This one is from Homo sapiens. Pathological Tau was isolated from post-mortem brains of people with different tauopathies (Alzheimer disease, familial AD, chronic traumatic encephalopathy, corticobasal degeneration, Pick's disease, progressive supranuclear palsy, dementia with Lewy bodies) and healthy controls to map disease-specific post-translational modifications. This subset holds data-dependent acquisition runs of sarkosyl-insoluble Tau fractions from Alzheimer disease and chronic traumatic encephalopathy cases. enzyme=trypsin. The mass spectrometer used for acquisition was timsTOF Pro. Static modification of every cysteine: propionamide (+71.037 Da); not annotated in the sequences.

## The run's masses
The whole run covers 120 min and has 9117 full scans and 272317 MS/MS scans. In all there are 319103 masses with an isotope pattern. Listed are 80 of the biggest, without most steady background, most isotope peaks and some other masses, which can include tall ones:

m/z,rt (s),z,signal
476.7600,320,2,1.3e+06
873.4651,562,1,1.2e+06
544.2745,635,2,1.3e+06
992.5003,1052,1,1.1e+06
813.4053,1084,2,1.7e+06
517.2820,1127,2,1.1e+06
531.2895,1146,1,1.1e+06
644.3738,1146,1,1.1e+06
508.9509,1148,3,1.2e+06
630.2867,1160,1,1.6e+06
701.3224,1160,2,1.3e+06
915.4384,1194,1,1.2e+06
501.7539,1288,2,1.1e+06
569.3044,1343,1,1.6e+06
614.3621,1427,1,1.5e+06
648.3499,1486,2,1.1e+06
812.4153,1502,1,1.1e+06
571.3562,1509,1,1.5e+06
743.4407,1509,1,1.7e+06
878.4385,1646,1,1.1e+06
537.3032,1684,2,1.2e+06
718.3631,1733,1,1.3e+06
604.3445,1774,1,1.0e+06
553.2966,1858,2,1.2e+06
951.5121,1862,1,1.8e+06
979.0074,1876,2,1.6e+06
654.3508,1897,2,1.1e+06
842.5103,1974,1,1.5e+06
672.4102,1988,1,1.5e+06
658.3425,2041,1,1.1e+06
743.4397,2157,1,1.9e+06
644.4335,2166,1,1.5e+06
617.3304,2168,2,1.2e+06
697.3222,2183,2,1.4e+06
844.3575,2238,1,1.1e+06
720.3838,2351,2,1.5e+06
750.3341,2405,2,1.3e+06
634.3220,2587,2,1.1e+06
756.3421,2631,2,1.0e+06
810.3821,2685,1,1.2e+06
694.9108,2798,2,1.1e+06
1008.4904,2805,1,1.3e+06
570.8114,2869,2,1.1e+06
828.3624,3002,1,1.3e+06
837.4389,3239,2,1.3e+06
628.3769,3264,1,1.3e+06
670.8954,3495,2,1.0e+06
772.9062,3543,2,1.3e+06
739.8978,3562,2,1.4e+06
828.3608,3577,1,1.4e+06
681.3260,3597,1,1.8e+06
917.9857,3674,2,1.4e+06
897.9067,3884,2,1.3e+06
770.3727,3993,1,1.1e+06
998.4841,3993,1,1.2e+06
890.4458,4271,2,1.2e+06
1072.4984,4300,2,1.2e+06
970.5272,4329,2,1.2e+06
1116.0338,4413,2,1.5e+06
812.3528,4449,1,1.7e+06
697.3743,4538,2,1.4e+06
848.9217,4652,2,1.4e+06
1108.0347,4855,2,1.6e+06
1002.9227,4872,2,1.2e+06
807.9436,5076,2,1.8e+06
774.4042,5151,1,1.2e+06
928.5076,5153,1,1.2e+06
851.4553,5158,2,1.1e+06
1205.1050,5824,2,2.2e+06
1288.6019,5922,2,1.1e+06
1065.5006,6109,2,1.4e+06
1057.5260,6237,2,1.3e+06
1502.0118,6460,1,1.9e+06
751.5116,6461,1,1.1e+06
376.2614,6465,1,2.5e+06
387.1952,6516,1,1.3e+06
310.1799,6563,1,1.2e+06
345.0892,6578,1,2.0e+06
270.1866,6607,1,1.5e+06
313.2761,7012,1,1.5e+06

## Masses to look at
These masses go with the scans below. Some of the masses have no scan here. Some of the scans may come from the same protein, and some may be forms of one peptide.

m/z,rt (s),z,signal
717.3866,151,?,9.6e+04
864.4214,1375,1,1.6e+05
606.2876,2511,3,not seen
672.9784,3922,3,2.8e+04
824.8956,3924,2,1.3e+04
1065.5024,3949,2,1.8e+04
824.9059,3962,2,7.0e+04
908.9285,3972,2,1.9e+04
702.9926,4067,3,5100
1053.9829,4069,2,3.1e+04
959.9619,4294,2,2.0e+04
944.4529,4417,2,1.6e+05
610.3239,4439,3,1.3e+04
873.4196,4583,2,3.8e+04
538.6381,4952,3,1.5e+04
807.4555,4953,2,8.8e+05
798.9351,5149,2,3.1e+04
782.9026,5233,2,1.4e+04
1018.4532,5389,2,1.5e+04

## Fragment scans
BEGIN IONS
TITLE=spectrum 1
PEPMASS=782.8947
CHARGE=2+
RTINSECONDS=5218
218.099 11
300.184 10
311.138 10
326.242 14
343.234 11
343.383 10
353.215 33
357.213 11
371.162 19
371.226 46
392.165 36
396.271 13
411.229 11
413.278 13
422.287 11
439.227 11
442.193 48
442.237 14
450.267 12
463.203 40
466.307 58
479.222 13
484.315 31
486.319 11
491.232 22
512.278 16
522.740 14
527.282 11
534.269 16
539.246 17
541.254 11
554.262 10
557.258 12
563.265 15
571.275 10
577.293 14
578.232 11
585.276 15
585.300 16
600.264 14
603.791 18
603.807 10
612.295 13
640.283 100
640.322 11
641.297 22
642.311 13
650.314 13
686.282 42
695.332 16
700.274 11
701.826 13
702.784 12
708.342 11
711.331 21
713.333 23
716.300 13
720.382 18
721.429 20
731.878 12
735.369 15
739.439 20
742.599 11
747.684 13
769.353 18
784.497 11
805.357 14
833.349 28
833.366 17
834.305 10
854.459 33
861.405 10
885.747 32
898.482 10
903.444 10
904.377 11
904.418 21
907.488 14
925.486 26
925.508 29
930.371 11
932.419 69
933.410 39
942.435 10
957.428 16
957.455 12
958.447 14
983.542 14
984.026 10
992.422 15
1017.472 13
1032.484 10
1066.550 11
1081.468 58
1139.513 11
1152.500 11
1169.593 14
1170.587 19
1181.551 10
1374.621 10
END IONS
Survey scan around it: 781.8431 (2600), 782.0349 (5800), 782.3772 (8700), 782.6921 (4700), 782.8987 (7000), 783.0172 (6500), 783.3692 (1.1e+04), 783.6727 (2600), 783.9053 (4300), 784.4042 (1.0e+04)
Best candidate: VIISAPSADAPM[Oxidation]FVM
Estimated probability: 95%
Could also be: VIISAPSADAP[Oxidation]MFVM (prob. 5%)
The fragments leave the site open.
Protein: Glyceraldehyde-3-phosphate dehydrogenase (GAPDH, P04406)
Peak labels (best match):
mz,ion
640.28,y5
711.33,y6
1081.47,y10
1152.50,y11
326.24,b3
413.28,b4
484.32,b5
739.44,b8
854.46,b9
925.51,b10
1169.59,b12
1017.47,y10-CH4SO
466.31,b5-H2O
721.43,b8-H2O
907.49,b10-H2O
392.17,internal-PM[Oxidation]F
442.19,internal-PSADA
463.20,internal-APM[Oxidation]F
491.23,internal-PM[Oxidation]FV
539.25,internal-PSADAP
1170.59,b12+i

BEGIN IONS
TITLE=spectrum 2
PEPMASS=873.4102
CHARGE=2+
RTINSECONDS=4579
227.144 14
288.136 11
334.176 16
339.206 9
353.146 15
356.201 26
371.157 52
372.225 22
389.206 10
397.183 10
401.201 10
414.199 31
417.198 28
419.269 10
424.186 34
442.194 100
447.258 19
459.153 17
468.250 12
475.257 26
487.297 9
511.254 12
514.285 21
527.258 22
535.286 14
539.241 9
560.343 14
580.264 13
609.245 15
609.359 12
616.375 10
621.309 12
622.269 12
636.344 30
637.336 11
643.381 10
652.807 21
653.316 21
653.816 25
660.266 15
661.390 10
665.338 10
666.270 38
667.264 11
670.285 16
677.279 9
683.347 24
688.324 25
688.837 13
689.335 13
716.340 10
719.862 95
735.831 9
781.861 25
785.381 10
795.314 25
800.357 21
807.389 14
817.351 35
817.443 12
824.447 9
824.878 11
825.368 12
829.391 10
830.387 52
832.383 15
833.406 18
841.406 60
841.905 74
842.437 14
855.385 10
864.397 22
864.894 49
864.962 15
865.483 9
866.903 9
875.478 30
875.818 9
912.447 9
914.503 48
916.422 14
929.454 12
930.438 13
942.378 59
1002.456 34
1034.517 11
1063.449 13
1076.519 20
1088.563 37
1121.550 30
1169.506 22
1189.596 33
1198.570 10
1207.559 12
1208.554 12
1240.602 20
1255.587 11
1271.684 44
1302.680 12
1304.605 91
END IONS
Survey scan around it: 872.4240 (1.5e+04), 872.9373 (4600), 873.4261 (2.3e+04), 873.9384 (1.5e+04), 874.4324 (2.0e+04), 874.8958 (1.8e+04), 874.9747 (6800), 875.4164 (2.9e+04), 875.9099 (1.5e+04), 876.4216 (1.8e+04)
Best candidate: PSADAPMFVM[Oxidation]GVNHEK
Estimated probability: 99%
Protein: Glyceraldehyde-3-phosphate dehydrogenase (GAPDH, P04406)
Peak labels:
mz,ion
527.26,y4
683.35,y6
830.39,y7
929.45,y8
1076.52,y9
1207.56,y10
1304.61,y11
652.81,y11^2
688.32,y12^2
824.88,y15^2
371.16,b4
442.19,b5
539.24,b6
670.29,b7
817.35,b8
916.42,b9
1063.45,b10
735.83,b14^2
800.36,b15^2
665.34,y6-H2O
353.15,b4-H2O
424.19,b5-H2O
414.20,a5
511.25,a6
841.41,p-CH4SO^2
864.40,p-H2O^2
864.89,p-NH3^2
622.27,internal-PMFVM[Oxidation]
841.91,p-CH4SO^2+i
1208.55,y10+i

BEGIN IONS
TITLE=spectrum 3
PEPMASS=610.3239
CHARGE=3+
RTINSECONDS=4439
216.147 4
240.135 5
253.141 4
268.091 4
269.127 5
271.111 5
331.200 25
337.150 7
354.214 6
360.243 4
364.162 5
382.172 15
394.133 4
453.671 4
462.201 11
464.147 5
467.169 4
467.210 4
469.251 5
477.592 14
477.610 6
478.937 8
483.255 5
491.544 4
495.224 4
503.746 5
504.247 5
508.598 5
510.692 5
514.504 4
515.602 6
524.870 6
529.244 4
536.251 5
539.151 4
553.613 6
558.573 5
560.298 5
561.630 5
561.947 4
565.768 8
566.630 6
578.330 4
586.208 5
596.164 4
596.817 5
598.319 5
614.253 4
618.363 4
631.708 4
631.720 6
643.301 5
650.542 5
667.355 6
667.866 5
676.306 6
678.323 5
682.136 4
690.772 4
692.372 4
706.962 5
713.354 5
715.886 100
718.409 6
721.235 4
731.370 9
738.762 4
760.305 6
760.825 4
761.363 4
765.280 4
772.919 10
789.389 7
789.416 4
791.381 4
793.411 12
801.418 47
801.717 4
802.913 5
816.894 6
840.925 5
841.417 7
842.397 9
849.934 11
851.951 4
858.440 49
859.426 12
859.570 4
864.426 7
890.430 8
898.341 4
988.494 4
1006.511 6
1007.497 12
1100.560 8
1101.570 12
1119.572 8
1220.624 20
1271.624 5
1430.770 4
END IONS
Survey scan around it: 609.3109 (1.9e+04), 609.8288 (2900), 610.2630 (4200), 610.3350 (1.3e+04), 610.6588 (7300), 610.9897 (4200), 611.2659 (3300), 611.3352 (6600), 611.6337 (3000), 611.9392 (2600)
Best candidate: INGNPITIFQERDPSK
Estimated probability: 99%
Protein: Glyceraldehyde-3-phosphate dehydrogenase (GAPDH, P04406)
Peak labels:
mz,ion
331.20,y3
731.37,y6
859.43,y7
1006.51,y8
503.75,y8^2
1119.57,y9
560.30,y9^2
1220.62,y10
667.36,y11^2
1430.77,y12
715.89,y12^2
772.92,y13^2
801.42,y14^2
858.44,y15^2
692.37,b12^2
713.35,y6-H2O
841.42,y7-H2O
842.40,y7-NH3
988.49,y8-H2O
1101.57,y9-H2O
849.93,y15-NH3^2
382.17,b4-NH3
789.42,b14-H2O^2
269.13,internal-GNP
504.25,y8^2+i

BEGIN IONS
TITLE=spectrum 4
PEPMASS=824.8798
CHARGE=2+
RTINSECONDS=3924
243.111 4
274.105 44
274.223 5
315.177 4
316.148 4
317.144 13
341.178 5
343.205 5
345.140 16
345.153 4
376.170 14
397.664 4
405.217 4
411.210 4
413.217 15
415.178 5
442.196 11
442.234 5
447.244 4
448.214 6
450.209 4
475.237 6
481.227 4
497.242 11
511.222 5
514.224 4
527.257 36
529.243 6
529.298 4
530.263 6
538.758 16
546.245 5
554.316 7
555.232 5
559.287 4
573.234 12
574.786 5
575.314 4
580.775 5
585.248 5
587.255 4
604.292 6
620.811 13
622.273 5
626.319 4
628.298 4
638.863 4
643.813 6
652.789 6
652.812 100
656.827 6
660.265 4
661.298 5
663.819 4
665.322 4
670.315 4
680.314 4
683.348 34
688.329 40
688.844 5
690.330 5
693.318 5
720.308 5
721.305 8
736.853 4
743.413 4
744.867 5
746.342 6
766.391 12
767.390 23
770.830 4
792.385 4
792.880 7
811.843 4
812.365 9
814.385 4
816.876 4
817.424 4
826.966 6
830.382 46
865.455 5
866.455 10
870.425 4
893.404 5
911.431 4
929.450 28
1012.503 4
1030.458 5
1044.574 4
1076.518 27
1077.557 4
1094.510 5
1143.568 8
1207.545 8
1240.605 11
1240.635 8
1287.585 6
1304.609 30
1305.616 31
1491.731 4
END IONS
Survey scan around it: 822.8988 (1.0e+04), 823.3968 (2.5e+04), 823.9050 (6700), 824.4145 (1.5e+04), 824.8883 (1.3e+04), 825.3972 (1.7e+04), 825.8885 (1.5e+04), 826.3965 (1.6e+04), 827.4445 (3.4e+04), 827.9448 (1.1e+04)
Relative to scan 2, this peptide measures about 97.06 Da lighter. Recurring here: that scan's y6, y7, y8, y9, y10, y11, y11^2 and y12^2. Shifted by that mass: that scan's b5 to 345.14 (b4 here), b7 to 573.23 (b6 here).
Best candidate: SADAPMFVM[Oxidation]GVNHEK
Estimated probability: 99%
Protein: Glyceraldehyde-3-phosphate dehydrogenase (GAPDH, P04406)
Peak labels:
mz,ion
413.22,y3
527.26,y4
626.32,y5
683.35,y6
830.38,y7
929.45,y8
1076.52,y9
538.76,y9^2
1207.55,y10
604.29,y10^2
1304.61,y11
652.81,y11^2
688.33,y12^2
274.11,b3
345.14,b4
442.20,b5
573.23,b6
720.31,b7
812.37,y7-H2O
865.46,y8-CH4SO
911.43,y8-H2O
1143.57,y10-CH4SO
1287.59,y11-NH3
620.81,y11-CH4SO^2
643.81,y11-H2O^2
555.23,b6-H2O
317.14,a4
792.88,p-CH4SO^2
376.17,internal-PMF
475.24,internal-PMFV
622.27,internal-PMFVM[Oxidation]
1305.62,y11+i

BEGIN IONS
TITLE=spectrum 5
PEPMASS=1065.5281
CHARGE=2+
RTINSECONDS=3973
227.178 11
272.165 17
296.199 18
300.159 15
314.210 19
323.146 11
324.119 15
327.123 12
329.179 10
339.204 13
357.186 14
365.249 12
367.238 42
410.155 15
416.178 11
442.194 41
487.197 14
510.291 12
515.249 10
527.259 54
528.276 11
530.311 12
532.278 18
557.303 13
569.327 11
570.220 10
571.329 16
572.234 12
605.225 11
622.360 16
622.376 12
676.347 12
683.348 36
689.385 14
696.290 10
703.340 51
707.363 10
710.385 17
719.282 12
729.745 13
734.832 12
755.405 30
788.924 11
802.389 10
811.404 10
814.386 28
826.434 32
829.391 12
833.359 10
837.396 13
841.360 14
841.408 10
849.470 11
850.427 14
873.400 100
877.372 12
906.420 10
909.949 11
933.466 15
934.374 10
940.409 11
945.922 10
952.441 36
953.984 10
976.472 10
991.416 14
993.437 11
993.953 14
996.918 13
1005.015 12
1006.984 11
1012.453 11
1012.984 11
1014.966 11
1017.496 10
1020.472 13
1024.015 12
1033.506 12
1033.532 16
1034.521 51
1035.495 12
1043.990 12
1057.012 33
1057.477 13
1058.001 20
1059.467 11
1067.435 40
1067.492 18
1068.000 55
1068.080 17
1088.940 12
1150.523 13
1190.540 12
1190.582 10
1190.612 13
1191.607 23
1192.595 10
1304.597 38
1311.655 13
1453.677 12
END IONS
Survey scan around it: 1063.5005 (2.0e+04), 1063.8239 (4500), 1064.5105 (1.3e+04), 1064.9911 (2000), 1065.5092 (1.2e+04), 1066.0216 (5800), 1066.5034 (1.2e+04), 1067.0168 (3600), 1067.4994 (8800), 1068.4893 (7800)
Against scan 2, the neutral mass is about 384.24 Da heavier. Shared peaks include that scan's y4, y6 and y11. Moved by the same mass: scan 2's b4 to 755.41 (b8 here), b5 to 826.43 (b9 here).
Best candidate: IISAPSADAPM[Oxidation]FVMGVNHEK
Estimated probability: 80%
Could also be: none of these (prob. 20%)
Protein: Glyceraldehyde-3-phosphate dehydrogenase (GAPDH, P04406), if the peptide is right
Peak labels:
mz,ion
527.26,y4
683.35,y6
814.39,y7
1304.60,y11
873.40,y16^2
952.44,y18^2
227.18,b2
314.21,b3
569.33,b6
755.41,b8
826.43,b9
1190.54,y10-NH3
1311.66,y12-CH4SO
841.41,y16-CH4SO^2
296.20,b3-H2O
367.24,b4-H2O
622.36,b7-H2O
1033.53,p-CH4SO^2
1057.01,p-NH3^2
442.19,internal-PSADA

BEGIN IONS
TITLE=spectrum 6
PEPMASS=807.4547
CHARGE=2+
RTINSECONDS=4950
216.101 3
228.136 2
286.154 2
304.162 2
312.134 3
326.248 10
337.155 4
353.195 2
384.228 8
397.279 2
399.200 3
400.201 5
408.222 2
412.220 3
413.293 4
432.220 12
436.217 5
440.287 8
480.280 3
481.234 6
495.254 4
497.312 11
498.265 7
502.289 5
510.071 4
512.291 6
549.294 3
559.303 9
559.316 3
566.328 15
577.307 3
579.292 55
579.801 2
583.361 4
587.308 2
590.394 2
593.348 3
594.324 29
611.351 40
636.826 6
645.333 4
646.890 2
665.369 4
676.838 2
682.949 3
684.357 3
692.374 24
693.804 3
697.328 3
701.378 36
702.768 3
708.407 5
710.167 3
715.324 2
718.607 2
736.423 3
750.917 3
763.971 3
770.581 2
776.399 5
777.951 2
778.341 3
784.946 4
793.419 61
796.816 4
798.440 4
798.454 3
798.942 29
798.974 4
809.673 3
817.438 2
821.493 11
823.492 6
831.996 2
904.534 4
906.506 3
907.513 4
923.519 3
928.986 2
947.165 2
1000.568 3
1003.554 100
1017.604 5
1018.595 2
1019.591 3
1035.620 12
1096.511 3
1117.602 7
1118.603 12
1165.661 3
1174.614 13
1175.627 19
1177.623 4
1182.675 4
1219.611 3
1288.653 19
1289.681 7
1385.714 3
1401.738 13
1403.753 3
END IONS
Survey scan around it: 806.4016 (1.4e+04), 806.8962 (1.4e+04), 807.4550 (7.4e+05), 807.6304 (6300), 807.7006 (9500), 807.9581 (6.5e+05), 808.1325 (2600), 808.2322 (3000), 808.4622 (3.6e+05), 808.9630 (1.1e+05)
Best candidate: LVINGNPITIFQER
Estimated probability: 99%
Protein: Glyceraldehyde-3-phosphate dehydrogenase (GAPDH, P04406)
Peak labels:
mz,ion
304.16,y2
432.22,y3
579.29,y4
692.37,y5
793.42,y6
906.51,y7
1003.55,y8
502.29,y8^2
1117.60,y9
559.30,y9^2
1174.61,y10
1288.65,y11
1401.74,y12
701.38,y12^2
750.92,y13^2
326.25,b3
440.29,b4
497.31,b5
611.35,b6
708.41,b7
821.49,b8
1035.62,b10
1182.68,b11
286.15,y2-H2O
776.40,y6-NH3
480.28,b5-NH3
593.35,b6-H2O
594.32,b6-NH3
904.53,b9-H2O
1017.60,b10-H2O
1018.60,b10-NH3
1165.66,b11-NH3
798.45,p-H2O^2
798.94,p-NH3^2
228.14,internal-IN
399.20,internal-INGN
1019.59,b10-NH3+i

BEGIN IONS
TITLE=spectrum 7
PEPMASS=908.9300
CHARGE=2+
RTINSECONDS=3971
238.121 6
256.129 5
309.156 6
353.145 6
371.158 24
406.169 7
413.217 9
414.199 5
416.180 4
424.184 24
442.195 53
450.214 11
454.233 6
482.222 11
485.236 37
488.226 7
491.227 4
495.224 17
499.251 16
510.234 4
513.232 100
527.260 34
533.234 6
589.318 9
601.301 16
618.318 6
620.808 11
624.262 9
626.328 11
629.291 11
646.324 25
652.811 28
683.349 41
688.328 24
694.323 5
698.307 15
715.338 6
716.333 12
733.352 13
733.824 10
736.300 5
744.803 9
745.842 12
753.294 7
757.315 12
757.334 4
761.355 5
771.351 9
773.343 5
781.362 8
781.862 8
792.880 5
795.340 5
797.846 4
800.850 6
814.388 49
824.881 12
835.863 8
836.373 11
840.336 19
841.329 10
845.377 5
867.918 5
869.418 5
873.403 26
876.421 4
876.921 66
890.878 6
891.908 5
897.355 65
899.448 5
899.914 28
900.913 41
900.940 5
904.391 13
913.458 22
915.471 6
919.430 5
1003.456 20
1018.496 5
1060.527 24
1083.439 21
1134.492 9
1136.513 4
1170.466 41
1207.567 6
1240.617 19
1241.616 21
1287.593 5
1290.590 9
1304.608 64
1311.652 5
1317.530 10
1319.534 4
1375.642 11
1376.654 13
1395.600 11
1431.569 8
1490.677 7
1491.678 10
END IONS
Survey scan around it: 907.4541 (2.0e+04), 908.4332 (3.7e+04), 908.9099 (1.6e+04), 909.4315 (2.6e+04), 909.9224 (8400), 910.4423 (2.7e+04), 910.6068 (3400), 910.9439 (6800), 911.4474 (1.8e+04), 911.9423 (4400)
Relative to scan 2, the neutral mass is about 71.04 Da heavier. The peaks in common include that scan's y4, y6, y10, y11, y11^2, y12^2 and y15^2. Moved by the same mass, divided by the ion's charge: scan 2's b4 to 442.20 (b5 here), b5 to 513.23 (b6 here), b10 to 1134.49 (b11 here), b14^2 to 771.35 (b15^2 here), b15^2 to 835.86 (b16^2 here).
Best candidate: APSADAPM[Oxidation]FVMGVNHEK
Estimated probability: 95%
Could also be: APSADAP[Oxidation]MFVMGVNHEK (prob. 5%)
The fragments leave the site open.
Protein: Glyceraldehyde-3-phosphate dehydrogenase (GAPDH, P04406)
Peak labels (best match):
mz,ion
413.22,y3
527.26,y4
626.33,y5
683.35,y6
814.39,y7
913.46,y8
1060.53,y9
1207.57,y10
1304.61,y11
652.81,y11^2
1375.64,y12
688.33,y12^2
1490.68,y13
745.84,y13^2
781.36,y14^2
824.88,y15^2
873.40,y16^2
256.13,b3
442.20,b5
513.23,b6
757.32,b8
904.39,b9
1003.46,b10
1134.49,b11
1290.59,b13
771.35,b15^2
835.86,b16^2
510.23,y4-NH3
1240.62,y11-CH4SO
1287.59,y11-NH3
620.81,y11-CH4SO^2
1311.65,y12-CH4SO
792.88,y15-CH4SO^2
238.12,b3-H2O
309.16,b4-H2O
424.18,b5-H2O
495.22,b6-H2O
414.20,a5
485.24,a6
876.92,p-CH4SO^2
899.91,p-H2O^2
371.16,internal-PSAD
781.86,y14^2+i
1241.62,y11-CH4SO+i
1376.65,y12+i
1491.68,y13+i

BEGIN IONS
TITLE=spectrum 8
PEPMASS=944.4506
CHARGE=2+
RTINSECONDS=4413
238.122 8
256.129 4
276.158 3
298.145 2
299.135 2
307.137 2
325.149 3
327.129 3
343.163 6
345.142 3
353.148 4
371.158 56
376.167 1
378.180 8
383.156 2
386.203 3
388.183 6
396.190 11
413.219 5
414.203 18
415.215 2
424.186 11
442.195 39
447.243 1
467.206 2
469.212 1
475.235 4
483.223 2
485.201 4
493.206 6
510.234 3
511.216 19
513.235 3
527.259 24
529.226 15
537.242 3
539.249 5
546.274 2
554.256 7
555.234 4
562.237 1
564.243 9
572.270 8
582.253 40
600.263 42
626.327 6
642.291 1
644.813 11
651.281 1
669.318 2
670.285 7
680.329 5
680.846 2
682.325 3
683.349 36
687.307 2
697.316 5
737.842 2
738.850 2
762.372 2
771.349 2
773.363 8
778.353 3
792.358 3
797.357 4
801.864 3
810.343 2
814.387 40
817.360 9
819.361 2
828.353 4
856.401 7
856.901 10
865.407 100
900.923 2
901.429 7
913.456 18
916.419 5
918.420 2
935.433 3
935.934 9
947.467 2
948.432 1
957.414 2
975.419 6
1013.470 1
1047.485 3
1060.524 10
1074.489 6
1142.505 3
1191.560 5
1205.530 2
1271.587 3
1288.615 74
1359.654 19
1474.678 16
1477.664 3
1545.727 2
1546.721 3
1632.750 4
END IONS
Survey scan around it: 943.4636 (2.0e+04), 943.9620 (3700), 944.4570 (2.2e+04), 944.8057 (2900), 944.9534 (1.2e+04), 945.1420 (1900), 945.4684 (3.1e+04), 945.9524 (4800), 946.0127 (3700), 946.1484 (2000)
Relative to scan 7, the neutral mass is about 71.04 Da heavier. The peaks in common include scan 7's y3, y4, y5, y6, y7, y8 and y9. Shifted by that mass: that scan's b8 to 828.35 (b9 here), b9 to 975.42 (b10 here), b10 to 1074.49 (b11 here), b11 to 1205.53 (b12 here).
Best candidate: SAPSADAPMFVMGVNHEK
Estimated probability: 99%
Protein: Glyceraldehyde-3-phosphate dehydrogenase (GAPDH, P04406)
Peak labels:
mz,ion
276.16,y2
413.22,y3
527.26,y4
626.33,y5
683.35,y6
814.39,y7
913.46,y8
1060.52,y9
1191.56,y10
1288.62,y11
644.81,y11^2
1359.65,y12
680.33,y12^2
1474.68,y13
737.84,y13^2
1545.73,y14
773.36,y14^2
1632.75,y15
865.41,y16^2
900.92,y17^2
256.13,b3
343.16,b4
414.20,b5
529.23,b6
600.26,b7
697.32,b8
828.35,b9
975.42,b10
1074.49,b11
1205.53,b12
510.23,y4-NH3
797.36,y7-NH3
1271.59,y11-NH3
856.40,y16-H2O^2
856.90,y16-NH3^2
238.12,b3-H2O
325.15,b4-H2O
396.19,b5-H2O
511.22,b6-H2O
582.25,b7-H2O
810.34,b9-H2O
957.41,b10-H2O
386.20,a5
572.27,a7
669.32,a8
935.43,p-H2O^2
935.93,p-NH3^2
345.14,internal-SADA
371.16,internal-PSAD
376.17,internal-PMF
442.20,internal-PSADA
475.24,internal-PMFV
539.25,internal-PSADAP
1546.72,y14+i

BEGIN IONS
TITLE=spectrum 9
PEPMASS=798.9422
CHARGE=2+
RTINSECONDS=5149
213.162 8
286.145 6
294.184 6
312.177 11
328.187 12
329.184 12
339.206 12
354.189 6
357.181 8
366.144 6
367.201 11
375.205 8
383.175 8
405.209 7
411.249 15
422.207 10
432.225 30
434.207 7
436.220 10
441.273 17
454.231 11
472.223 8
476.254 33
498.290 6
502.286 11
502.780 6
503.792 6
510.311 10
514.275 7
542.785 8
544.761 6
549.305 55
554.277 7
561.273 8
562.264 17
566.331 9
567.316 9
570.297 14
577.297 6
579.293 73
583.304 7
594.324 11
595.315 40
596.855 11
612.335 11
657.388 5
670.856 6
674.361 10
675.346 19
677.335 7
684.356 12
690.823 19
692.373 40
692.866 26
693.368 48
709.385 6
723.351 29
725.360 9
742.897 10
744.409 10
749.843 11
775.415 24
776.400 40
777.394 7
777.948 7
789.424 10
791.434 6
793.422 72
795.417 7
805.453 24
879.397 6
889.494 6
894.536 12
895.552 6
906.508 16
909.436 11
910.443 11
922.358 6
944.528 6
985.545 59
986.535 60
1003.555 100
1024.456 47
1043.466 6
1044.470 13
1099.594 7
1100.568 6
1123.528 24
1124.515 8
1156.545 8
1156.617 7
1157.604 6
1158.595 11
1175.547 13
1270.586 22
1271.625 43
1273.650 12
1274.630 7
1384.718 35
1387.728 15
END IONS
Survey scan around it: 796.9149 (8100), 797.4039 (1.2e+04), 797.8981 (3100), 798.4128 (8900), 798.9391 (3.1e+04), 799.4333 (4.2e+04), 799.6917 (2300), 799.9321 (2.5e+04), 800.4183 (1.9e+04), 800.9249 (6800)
Best candidate: LVIN[Ammonia-loss]GNPITIFQER
Estimated probability: 40%
Could also be: LVINGN[Ammonia-loss]PITIFQER (prob. 35%); none of these (prob. 25%)
The fragments leave the site open.
Protein: Glyceraldehyde-3-phosphate dehydrogenase (GAPDH, P04406), if the peptide is right
Peak labels (best match):
mz,ion
432.23,y3
579.29,y4
692.37,y5
793.42,y6
906.51,y7
1003.56,y8
502.29,y8^2
1271.63,y11
1384.72,y12
692.87,y12^2
213.16,b2
594.32,b6
561.27,y4-H2O
562.26,y4-NH3
675.35,y5-NH3
775.42,y6-H2O
776.40,y6-NH3
889.49,y7-NH3
985.55,y8-H2O
986.54,y8-NH3
1099.59,y9-H2O
1100.57,y9-NH3
1156.62,y10-H2O
1157.60,y10-NH3
684.36,y12-NH3^2
577.30,b6-NH3
674.36,b7-NH3
566.33,a6
366.14,internal-N[Ammonia-loss]GNP

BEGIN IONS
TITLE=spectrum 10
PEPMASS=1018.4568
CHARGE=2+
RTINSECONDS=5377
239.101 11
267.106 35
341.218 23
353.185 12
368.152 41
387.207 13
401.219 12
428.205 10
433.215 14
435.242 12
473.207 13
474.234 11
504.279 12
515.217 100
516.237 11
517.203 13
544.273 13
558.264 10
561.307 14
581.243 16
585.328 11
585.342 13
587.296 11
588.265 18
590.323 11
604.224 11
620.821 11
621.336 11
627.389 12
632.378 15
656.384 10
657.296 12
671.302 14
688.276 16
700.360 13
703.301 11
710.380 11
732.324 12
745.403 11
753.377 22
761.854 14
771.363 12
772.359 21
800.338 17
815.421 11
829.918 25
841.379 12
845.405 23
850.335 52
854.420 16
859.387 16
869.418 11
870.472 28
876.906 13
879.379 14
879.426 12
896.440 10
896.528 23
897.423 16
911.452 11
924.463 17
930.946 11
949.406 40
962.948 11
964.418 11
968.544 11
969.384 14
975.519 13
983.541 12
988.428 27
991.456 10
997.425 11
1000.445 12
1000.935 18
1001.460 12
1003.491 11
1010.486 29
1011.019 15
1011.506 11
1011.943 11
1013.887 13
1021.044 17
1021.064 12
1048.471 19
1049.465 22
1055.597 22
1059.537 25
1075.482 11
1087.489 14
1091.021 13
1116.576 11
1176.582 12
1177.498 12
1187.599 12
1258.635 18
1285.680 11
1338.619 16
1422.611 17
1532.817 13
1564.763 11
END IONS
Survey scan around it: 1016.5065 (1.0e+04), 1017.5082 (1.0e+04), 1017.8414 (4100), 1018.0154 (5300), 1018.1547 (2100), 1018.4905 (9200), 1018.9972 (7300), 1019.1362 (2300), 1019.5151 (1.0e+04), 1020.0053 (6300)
Best candidate: WGDAGAEYVVESTGVFTTM[Oxidation]
Estimated probability: 99%
Protein: Glyceraldehyde-3-phosphate dehydrogenase (GAPDH, P04406)
Peak labels:
mz,ion
267.11,y2
368.15,y3
515.22,y4
671.30,y6
772.36,y7
859.39,y8
988.43,y9
1087.49,y10
850.34,b8
949.41,b9
1048.47,b10
1177.50,b11
1422.61,b14
841.38,y8-H2O
1049.47,b10+i

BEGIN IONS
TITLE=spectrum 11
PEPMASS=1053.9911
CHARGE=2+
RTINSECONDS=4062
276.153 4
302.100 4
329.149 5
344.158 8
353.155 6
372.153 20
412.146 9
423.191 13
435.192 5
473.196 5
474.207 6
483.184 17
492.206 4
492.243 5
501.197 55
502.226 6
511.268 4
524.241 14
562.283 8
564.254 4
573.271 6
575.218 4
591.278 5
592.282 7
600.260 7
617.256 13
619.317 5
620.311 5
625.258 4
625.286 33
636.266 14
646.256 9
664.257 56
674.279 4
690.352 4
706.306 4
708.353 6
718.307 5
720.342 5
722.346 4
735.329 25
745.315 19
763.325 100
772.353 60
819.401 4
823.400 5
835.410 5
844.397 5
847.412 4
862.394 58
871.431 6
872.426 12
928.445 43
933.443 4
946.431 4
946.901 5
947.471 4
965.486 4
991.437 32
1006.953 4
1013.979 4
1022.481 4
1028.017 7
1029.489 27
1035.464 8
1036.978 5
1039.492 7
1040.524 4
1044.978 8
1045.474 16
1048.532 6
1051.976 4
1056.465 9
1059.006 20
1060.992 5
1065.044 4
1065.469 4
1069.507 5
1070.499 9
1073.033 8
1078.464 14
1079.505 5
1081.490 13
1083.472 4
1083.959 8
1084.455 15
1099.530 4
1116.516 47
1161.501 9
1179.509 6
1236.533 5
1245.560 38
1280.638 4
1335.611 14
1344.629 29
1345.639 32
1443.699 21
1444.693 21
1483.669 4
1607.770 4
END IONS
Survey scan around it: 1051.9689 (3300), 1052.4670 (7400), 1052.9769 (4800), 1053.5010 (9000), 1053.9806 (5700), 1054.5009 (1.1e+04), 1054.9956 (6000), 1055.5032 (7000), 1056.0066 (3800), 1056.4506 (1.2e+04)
Best candidate: GDAGAEYVVESTGVFTTM[Oxidation]EK
Estimated probability: 99%
Protein: Glyceraldehyde-3-phosphate dehydrogenase (GAPDH, P04406)
Peak labels:
mz,ion
276.15,y2
423.19,y3
524.24,y4
625.29,y5
772.35,y6
871.43,y7
928.45,y8
1029.49,y9
1116.52,y10
1245.56,y11
1344.63,y12
1443.70,y13
722.35,y13^2
372.15,b5
501.20,b6
664.26,b7
763.33,b8
862.39,b9
991.44,b10
1078.46,b11
1179.51,b12
1236.53,b13
1335.61,b14
708.35,y6-CH4SO
965.49,y9-CH4SO
1280.64,y12-CH4SO
690.35,y13-CH4SO^2
483.18,b6-H2O
646.26,b7-H2O
745.32,b8-H2O
844.40,b9-H2O
1161.50,b12-H2O
344.16,a5
473.20,a6
636.27,a7
735.33,a8
1044.98,p-H2O^2
1045.47,p-NH3^2
1345.64,y12+i
1444.69,y13+i

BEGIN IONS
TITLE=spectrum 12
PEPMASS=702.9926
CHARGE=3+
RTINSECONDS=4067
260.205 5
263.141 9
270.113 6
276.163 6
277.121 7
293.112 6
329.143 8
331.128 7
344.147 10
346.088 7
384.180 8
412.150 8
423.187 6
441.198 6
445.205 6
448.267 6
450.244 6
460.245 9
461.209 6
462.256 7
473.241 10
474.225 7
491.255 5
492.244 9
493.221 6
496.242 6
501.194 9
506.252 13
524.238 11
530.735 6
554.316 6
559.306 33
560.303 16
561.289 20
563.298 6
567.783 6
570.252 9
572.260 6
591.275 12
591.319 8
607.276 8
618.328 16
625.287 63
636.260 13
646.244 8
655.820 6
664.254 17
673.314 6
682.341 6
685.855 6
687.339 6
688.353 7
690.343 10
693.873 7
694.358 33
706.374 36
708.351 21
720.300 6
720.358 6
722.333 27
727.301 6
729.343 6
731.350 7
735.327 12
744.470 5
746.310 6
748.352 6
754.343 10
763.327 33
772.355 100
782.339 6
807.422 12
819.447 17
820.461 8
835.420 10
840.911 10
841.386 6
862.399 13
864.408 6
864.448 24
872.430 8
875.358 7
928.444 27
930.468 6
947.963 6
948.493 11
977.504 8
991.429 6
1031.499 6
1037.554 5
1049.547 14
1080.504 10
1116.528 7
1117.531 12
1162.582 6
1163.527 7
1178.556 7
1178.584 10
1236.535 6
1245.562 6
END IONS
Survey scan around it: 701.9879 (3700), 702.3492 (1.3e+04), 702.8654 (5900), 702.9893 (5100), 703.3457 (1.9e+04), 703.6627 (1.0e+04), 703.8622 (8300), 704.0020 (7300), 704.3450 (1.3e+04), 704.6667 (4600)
Same neutral mass as scan 11, at another charge and at about the same time. The peaks in common include that scan's b13, y3, y4, y5, y6, y8, y10 and y11.
Best candidate: GDAGAEYVVESTGVFTTM[Oxidation]EK
Estimated probability: 99%
Protein: Glyceraldehyde-3-phosphate dehydrogenase (GAPDH, P04406)
Peak labels:
mz,ion
423.19,y3
524.24,y4
625.29,y5
772.36,y6
928.44,y8
1116.53,y10
1245.56,y11
501.19,b6
664.25,b7
763.33,b8
862.40,b9
991.43,b10
1236.54,b13
561.29,y5-CH4SO
607.28,y5-H2O
708.35,y6-CH4SO
754.34,y6-H2O
807.42,y7-CH4SO
864.45,y8-CH4SO
506.25,y9-H2O^2
646.24,b7-H2O
636.26,a7
735.33,a8
329.14,internal-AGAE

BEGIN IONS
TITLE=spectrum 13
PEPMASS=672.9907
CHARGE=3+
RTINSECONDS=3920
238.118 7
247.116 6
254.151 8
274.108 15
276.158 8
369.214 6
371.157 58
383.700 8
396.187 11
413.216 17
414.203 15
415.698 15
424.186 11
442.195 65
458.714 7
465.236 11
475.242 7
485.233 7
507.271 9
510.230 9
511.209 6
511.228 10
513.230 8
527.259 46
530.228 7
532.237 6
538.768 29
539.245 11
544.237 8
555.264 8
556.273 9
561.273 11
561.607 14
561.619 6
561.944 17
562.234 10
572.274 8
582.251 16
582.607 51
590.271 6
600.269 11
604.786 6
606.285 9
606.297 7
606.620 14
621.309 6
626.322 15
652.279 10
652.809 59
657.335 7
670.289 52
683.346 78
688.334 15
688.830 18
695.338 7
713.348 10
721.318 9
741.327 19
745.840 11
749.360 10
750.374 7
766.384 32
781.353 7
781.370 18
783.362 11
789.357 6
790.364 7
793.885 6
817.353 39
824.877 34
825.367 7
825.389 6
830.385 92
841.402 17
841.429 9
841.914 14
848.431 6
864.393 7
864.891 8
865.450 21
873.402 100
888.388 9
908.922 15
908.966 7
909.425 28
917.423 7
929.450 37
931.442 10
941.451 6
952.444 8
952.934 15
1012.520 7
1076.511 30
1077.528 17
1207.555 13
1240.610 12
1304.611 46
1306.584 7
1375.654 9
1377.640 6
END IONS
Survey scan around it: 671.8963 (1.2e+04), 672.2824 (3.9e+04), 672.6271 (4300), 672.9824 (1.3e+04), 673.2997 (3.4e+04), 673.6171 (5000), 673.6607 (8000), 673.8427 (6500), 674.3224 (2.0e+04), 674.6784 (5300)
Relative to scan 7, this peptide measures about 200.10 Da heavier. The peaks in common include scan 7's y11, y11^2, y12, y12^2, y13^2, y14^2, y15^2 and y16^2. Moved by the same mass: scan 7's b6 to 713.35 (b8 here).
Best candidate: ISAPSADAPMFVM[Oxidation]GVNHEK
Estimated probability: 99%
Protein: Glyceraldehyde-3-phosphate dehydrogenase (GAPDH, P04406)
Peak labels:
mz,ion
276.16,y2
413.22,y3
527.26,y4
626.32,y5
683.35,y6
830.39,y7
415.70,y7^2
929.45,y8
465.24,y8^2
1076.51,y9
538.77,y9^2
1207.56,y10
1304.61,y11
652.81,y11^2
1375.65,y12
688.33,y12^2
745.84,y13^2
781.35,y14^2
824.88,y15^2
873.40,y16^2
582.61,y16^3
908.92,y17^2
606.29,y17^3
952.44,y18^2
369.21,b4
713.35,b8
941.45,b10
396.19,y3-NH3
510.23,y4-NH3
766.38,y7-CH4SO
865.45,y8-CH4SO
1012.52,y9-CH4SO
1240.61,y11-CH4SO
749.36,y14-CH4SO^2
841.40,y16-CH4SO^2
864.39,y16-H2O^2
864.89,y16-NH3^2
254.15,b3-H2O
695.34,b8-H2O
371.16,internal-PSAD
442.20,internal-PSADA
475.24,internal-PMFV
539.25,internal-PSADAP
606.62,y17^3+i
688.83,y12^2+i
909.43,y17^2+i

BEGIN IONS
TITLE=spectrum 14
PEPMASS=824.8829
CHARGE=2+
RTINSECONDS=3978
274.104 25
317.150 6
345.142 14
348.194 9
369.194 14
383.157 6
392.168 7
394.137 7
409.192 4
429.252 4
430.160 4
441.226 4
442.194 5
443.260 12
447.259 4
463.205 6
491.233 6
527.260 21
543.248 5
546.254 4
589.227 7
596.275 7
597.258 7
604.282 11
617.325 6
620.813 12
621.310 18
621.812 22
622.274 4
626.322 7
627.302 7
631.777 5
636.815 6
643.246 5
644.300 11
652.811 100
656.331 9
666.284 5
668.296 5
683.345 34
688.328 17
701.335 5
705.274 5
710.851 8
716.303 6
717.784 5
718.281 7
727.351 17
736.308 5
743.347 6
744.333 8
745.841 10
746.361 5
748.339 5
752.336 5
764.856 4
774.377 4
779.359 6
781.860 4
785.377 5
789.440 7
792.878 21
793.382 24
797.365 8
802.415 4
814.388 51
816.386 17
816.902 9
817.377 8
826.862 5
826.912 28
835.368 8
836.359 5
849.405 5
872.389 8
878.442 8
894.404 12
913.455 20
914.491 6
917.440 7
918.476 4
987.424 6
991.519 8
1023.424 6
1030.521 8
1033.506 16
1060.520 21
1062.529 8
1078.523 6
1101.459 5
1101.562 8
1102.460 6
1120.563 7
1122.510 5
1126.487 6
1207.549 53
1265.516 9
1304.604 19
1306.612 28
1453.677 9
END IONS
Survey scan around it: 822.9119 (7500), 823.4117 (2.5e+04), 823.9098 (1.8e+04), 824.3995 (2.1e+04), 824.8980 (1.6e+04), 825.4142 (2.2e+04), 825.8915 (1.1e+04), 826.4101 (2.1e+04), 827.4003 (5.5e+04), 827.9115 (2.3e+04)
Same precursor as scan 4. A modification may sit on another residue here, which would move the fragments between the two sites. The peaks in common include that scan's y4, y5, y6, y10, y10^2, y11, y11^2 and y12^2.
Best candidate: SADAPM[Oxidation]FVMGVNHEK
Estimated probability: 98%
Protein: Glyceraldehyde-3-phosphate dehydrogenase (GAPDH, P04406)
Peak labels:
mz,ion
527.26,y4
626.32,y5
683.35,y6
814.39,y7
913.46,y8
1060.52,y9
1207.55,y10
604.28,y10^2
1304.60,y11
652.81,y11^2
688.33,y12^2
745.84,y13^2
274.10,b3
345.14,b4
442.19,b5
589.23,b6
736.31,b7
835.37,b8
1023.42,b10
1122.51,b11
797.37,y7-NH3
620.81,y11-CH4SO^2
644.30,y11-NH3^2
656.33,y12-CH4SO^2
718.28,b7-H2O
792.88,p-CH4SO^2
491.23,internal-PM[Oxidation]FV
622.27,internal-PM[Oxidation]FVM
621.31,y11-CH4SO^2+i
621.81,y11-CH4SO^2+2i
793.38,p-CH4SO^2+i

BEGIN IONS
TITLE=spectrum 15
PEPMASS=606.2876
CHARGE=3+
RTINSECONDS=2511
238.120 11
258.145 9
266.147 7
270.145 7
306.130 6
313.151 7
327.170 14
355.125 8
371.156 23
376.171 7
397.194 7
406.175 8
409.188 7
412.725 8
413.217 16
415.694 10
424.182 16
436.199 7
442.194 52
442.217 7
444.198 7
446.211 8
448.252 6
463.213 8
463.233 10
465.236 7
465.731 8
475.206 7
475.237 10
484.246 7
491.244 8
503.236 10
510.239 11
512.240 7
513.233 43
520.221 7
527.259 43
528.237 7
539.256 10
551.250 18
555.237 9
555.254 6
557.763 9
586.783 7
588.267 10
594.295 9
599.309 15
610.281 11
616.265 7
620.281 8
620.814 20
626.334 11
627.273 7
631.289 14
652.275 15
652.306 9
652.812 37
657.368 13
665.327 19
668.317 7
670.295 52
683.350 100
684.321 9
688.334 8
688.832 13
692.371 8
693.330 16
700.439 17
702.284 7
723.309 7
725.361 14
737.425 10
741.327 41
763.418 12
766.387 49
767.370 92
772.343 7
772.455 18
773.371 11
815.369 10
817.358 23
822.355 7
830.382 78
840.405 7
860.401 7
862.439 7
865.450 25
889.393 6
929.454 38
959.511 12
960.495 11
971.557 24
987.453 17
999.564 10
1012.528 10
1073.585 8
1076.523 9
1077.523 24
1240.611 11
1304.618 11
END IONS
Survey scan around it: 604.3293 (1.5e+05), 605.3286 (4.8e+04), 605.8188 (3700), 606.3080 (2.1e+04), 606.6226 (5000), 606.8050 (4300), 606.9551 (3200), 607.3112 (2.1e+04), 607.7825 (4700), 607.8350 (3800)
The same neutral mass as scan 7, in a different charge state, but 24 min earlier. A modification may sit on another residue here, which would move the fragments between the two sites. Shared peaks include that scan's b6, y3, y4, y5, y6, y11, y11^2 and y12^2.
Best candidate: APSADAPMFVM[Oxidation]GVNHEK
Estimated probability: 95%
Could also be: PASADAPMFVM[Oxidation]GVNHEK (prob. 5%)
These differ by one swap of neighbours.
Protein: Glyceraldehyde-3-phosphate dehydrogenase (GAPDH, P04406)
Peak labels (best match):
mz,ion
413.22,y3
527.26,y4
626.33,y5
683.35,y6
830.38,y7
415.69,y7^2
929.45,y8
465.24,y8^2
1076.52,y9
1304.62,y11
652.81,y11^2
688.33,y12^2
327.17,b4
442.19,b5
513.23,b6
610.28,b7
741.33,b8
987.45,b10
258.15,y2-H2O
510.24,y4-NH3
665.33,y6-H2O
766.39,y7-CH4SO
865.45,y8-CH4SO
1012.53,y9-CH4SO
1240.61,y11-CH4SO
620.81,y11-CH4SO^2
772.34,y14-H2O^2
238.12,b3-H2O
424.18,b5-H2O
723.31,b8-H2O
371.16,internal-PSAD
376.17,internal-PMF
475.24,internal-PMFV
688.83,y12^2+i

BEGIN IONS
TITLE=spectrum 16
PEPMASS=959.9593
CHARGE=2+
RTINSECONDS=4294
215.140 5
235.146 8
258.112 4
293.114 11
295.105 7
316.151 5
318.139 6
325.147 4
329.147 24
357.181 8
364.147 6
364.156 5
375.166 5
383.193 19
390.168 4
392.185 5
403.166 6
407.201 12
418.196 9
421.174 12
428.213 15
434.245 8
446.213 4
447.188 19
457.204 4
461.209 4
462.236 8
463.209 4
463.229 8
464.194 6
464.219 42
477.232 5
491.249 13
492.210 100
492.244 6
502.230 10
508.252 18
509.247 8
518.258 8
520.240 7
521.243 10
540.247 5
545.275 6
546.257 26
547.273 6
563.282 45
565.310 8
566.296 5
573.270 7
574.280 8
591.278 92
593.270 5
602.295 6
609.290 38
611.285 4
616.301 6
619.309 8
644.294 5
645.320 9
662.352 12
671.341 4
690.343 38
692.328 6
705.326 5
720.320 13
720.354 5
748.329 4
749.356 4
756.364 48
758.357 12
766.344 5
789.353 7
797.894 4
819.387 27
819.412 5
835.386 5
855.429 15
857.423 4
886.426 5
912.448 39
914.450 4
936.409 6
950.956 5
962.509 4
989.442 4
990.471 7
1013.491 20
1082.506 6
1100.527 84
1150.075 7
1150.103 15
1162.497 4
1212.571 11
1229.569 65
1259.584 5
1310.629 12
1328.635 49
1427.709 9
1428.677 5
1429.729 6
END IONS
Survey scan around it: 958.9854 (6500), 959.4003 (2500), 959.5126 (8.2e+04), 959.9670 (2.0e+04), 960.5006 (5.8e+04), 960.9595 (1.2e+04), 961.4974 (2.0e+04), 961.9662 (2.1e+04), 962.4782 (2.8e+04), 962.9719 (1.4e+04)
Best candidate: AGAEYVVESTGVFTTMEK
Estimated probability: 99%
Protein: Glyceraldehyde-3-phosphate dehydrogenase (GAPDH, P04406)
Peak labels:
mz,ion
407.20,y3
508.25,y4
609.29,y5
756.36,y6
855.43,y7
912.45,y8
1013.49,y9
1100.53,y10
1229.57,y11
1328.64,y12
1427.71,y13
329.15,b4
492.21,b5
591.28,b6
690.34,b7
819.39,b8
1310.63,b13
390.17,y3-NH3
1082.51,y10-H2O
573.27,b6-H2O
989.44,b10-H2O
563.28,a6
662.35,a7
950.96,p-H2O^2
293.11,internal-EY
316.15,internal-VES
364.15,internal-AEY
421.17,internal-GAEY
491.25,internal-EYVV

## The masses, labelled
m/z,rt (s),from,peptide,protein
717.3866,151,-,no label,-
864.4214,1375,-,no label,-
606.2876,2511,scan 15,APSADAPMFVM[Oxidation]GVNHEK,GAPDH
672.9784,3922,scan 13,ISAPSADAPMFVM[Oxidation]GVNHEK,GAPDH
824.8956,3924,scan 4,SADAPMFVM[Oxidation]GVNHEK,GAPDH
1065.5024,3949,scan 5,IISAPSADAPM[Oxidation]FVMGVNHEK (uncertain),"GAPDH, if the peptide is right"
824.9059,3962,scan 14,SADAPM[Oxidation]FVMGVNHEK,GAPDH
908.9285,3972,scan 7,APSADAPM[Oxidation]FVMGVNHEK (site uncertain),GAPDH
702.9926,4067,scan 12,GDAGAEYVVESTGVFTTM[Oxidation]EK,GAPDH
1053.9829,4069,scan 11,GDAGAEYVVESTGVFTTM[Oxidation]EK,GAPDH
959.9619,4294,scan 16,AGAEYVVESTGVFTTMEK,GAPDH
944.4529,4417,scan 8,SAPSADAPMFVMGVNHEK,GAPDH
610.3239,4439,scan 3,INGNPITIFQERDPSK,GAPDH
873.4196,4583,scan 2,PSADAPMFVM[Oxidation]GVNHEK,GAPDH
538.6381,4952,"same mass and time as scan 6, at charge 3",LVINGNPITIFQER,GAPDH
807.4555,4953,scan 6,LVINGNPITIFQER,GAPDH
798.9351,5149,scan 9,LVIN[Ammonia-loss]GNPITIFQER (only a guess),"GAPDH, if the peptide is right"
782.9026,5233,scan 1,VIISAPSADAPM[Oxidation]FVM (site uncertain),GAPDH
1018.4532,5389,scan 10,WGDAGAEYVVESTGVFTTM[Oxidation],GAPDH

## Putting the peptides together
- Scans 1, 2, 3, 4, 6, 7, 8, 10, 11, 12, 13, 14, 15 and 16: 11 peptides of Glyceraldehyde-3-phosphate dehydrogenase (GAPDH, P04406). These scans cover residues 67-84, 87-107 and 119-139 of its 335 residues. Scans 5 and 9 may belong here too.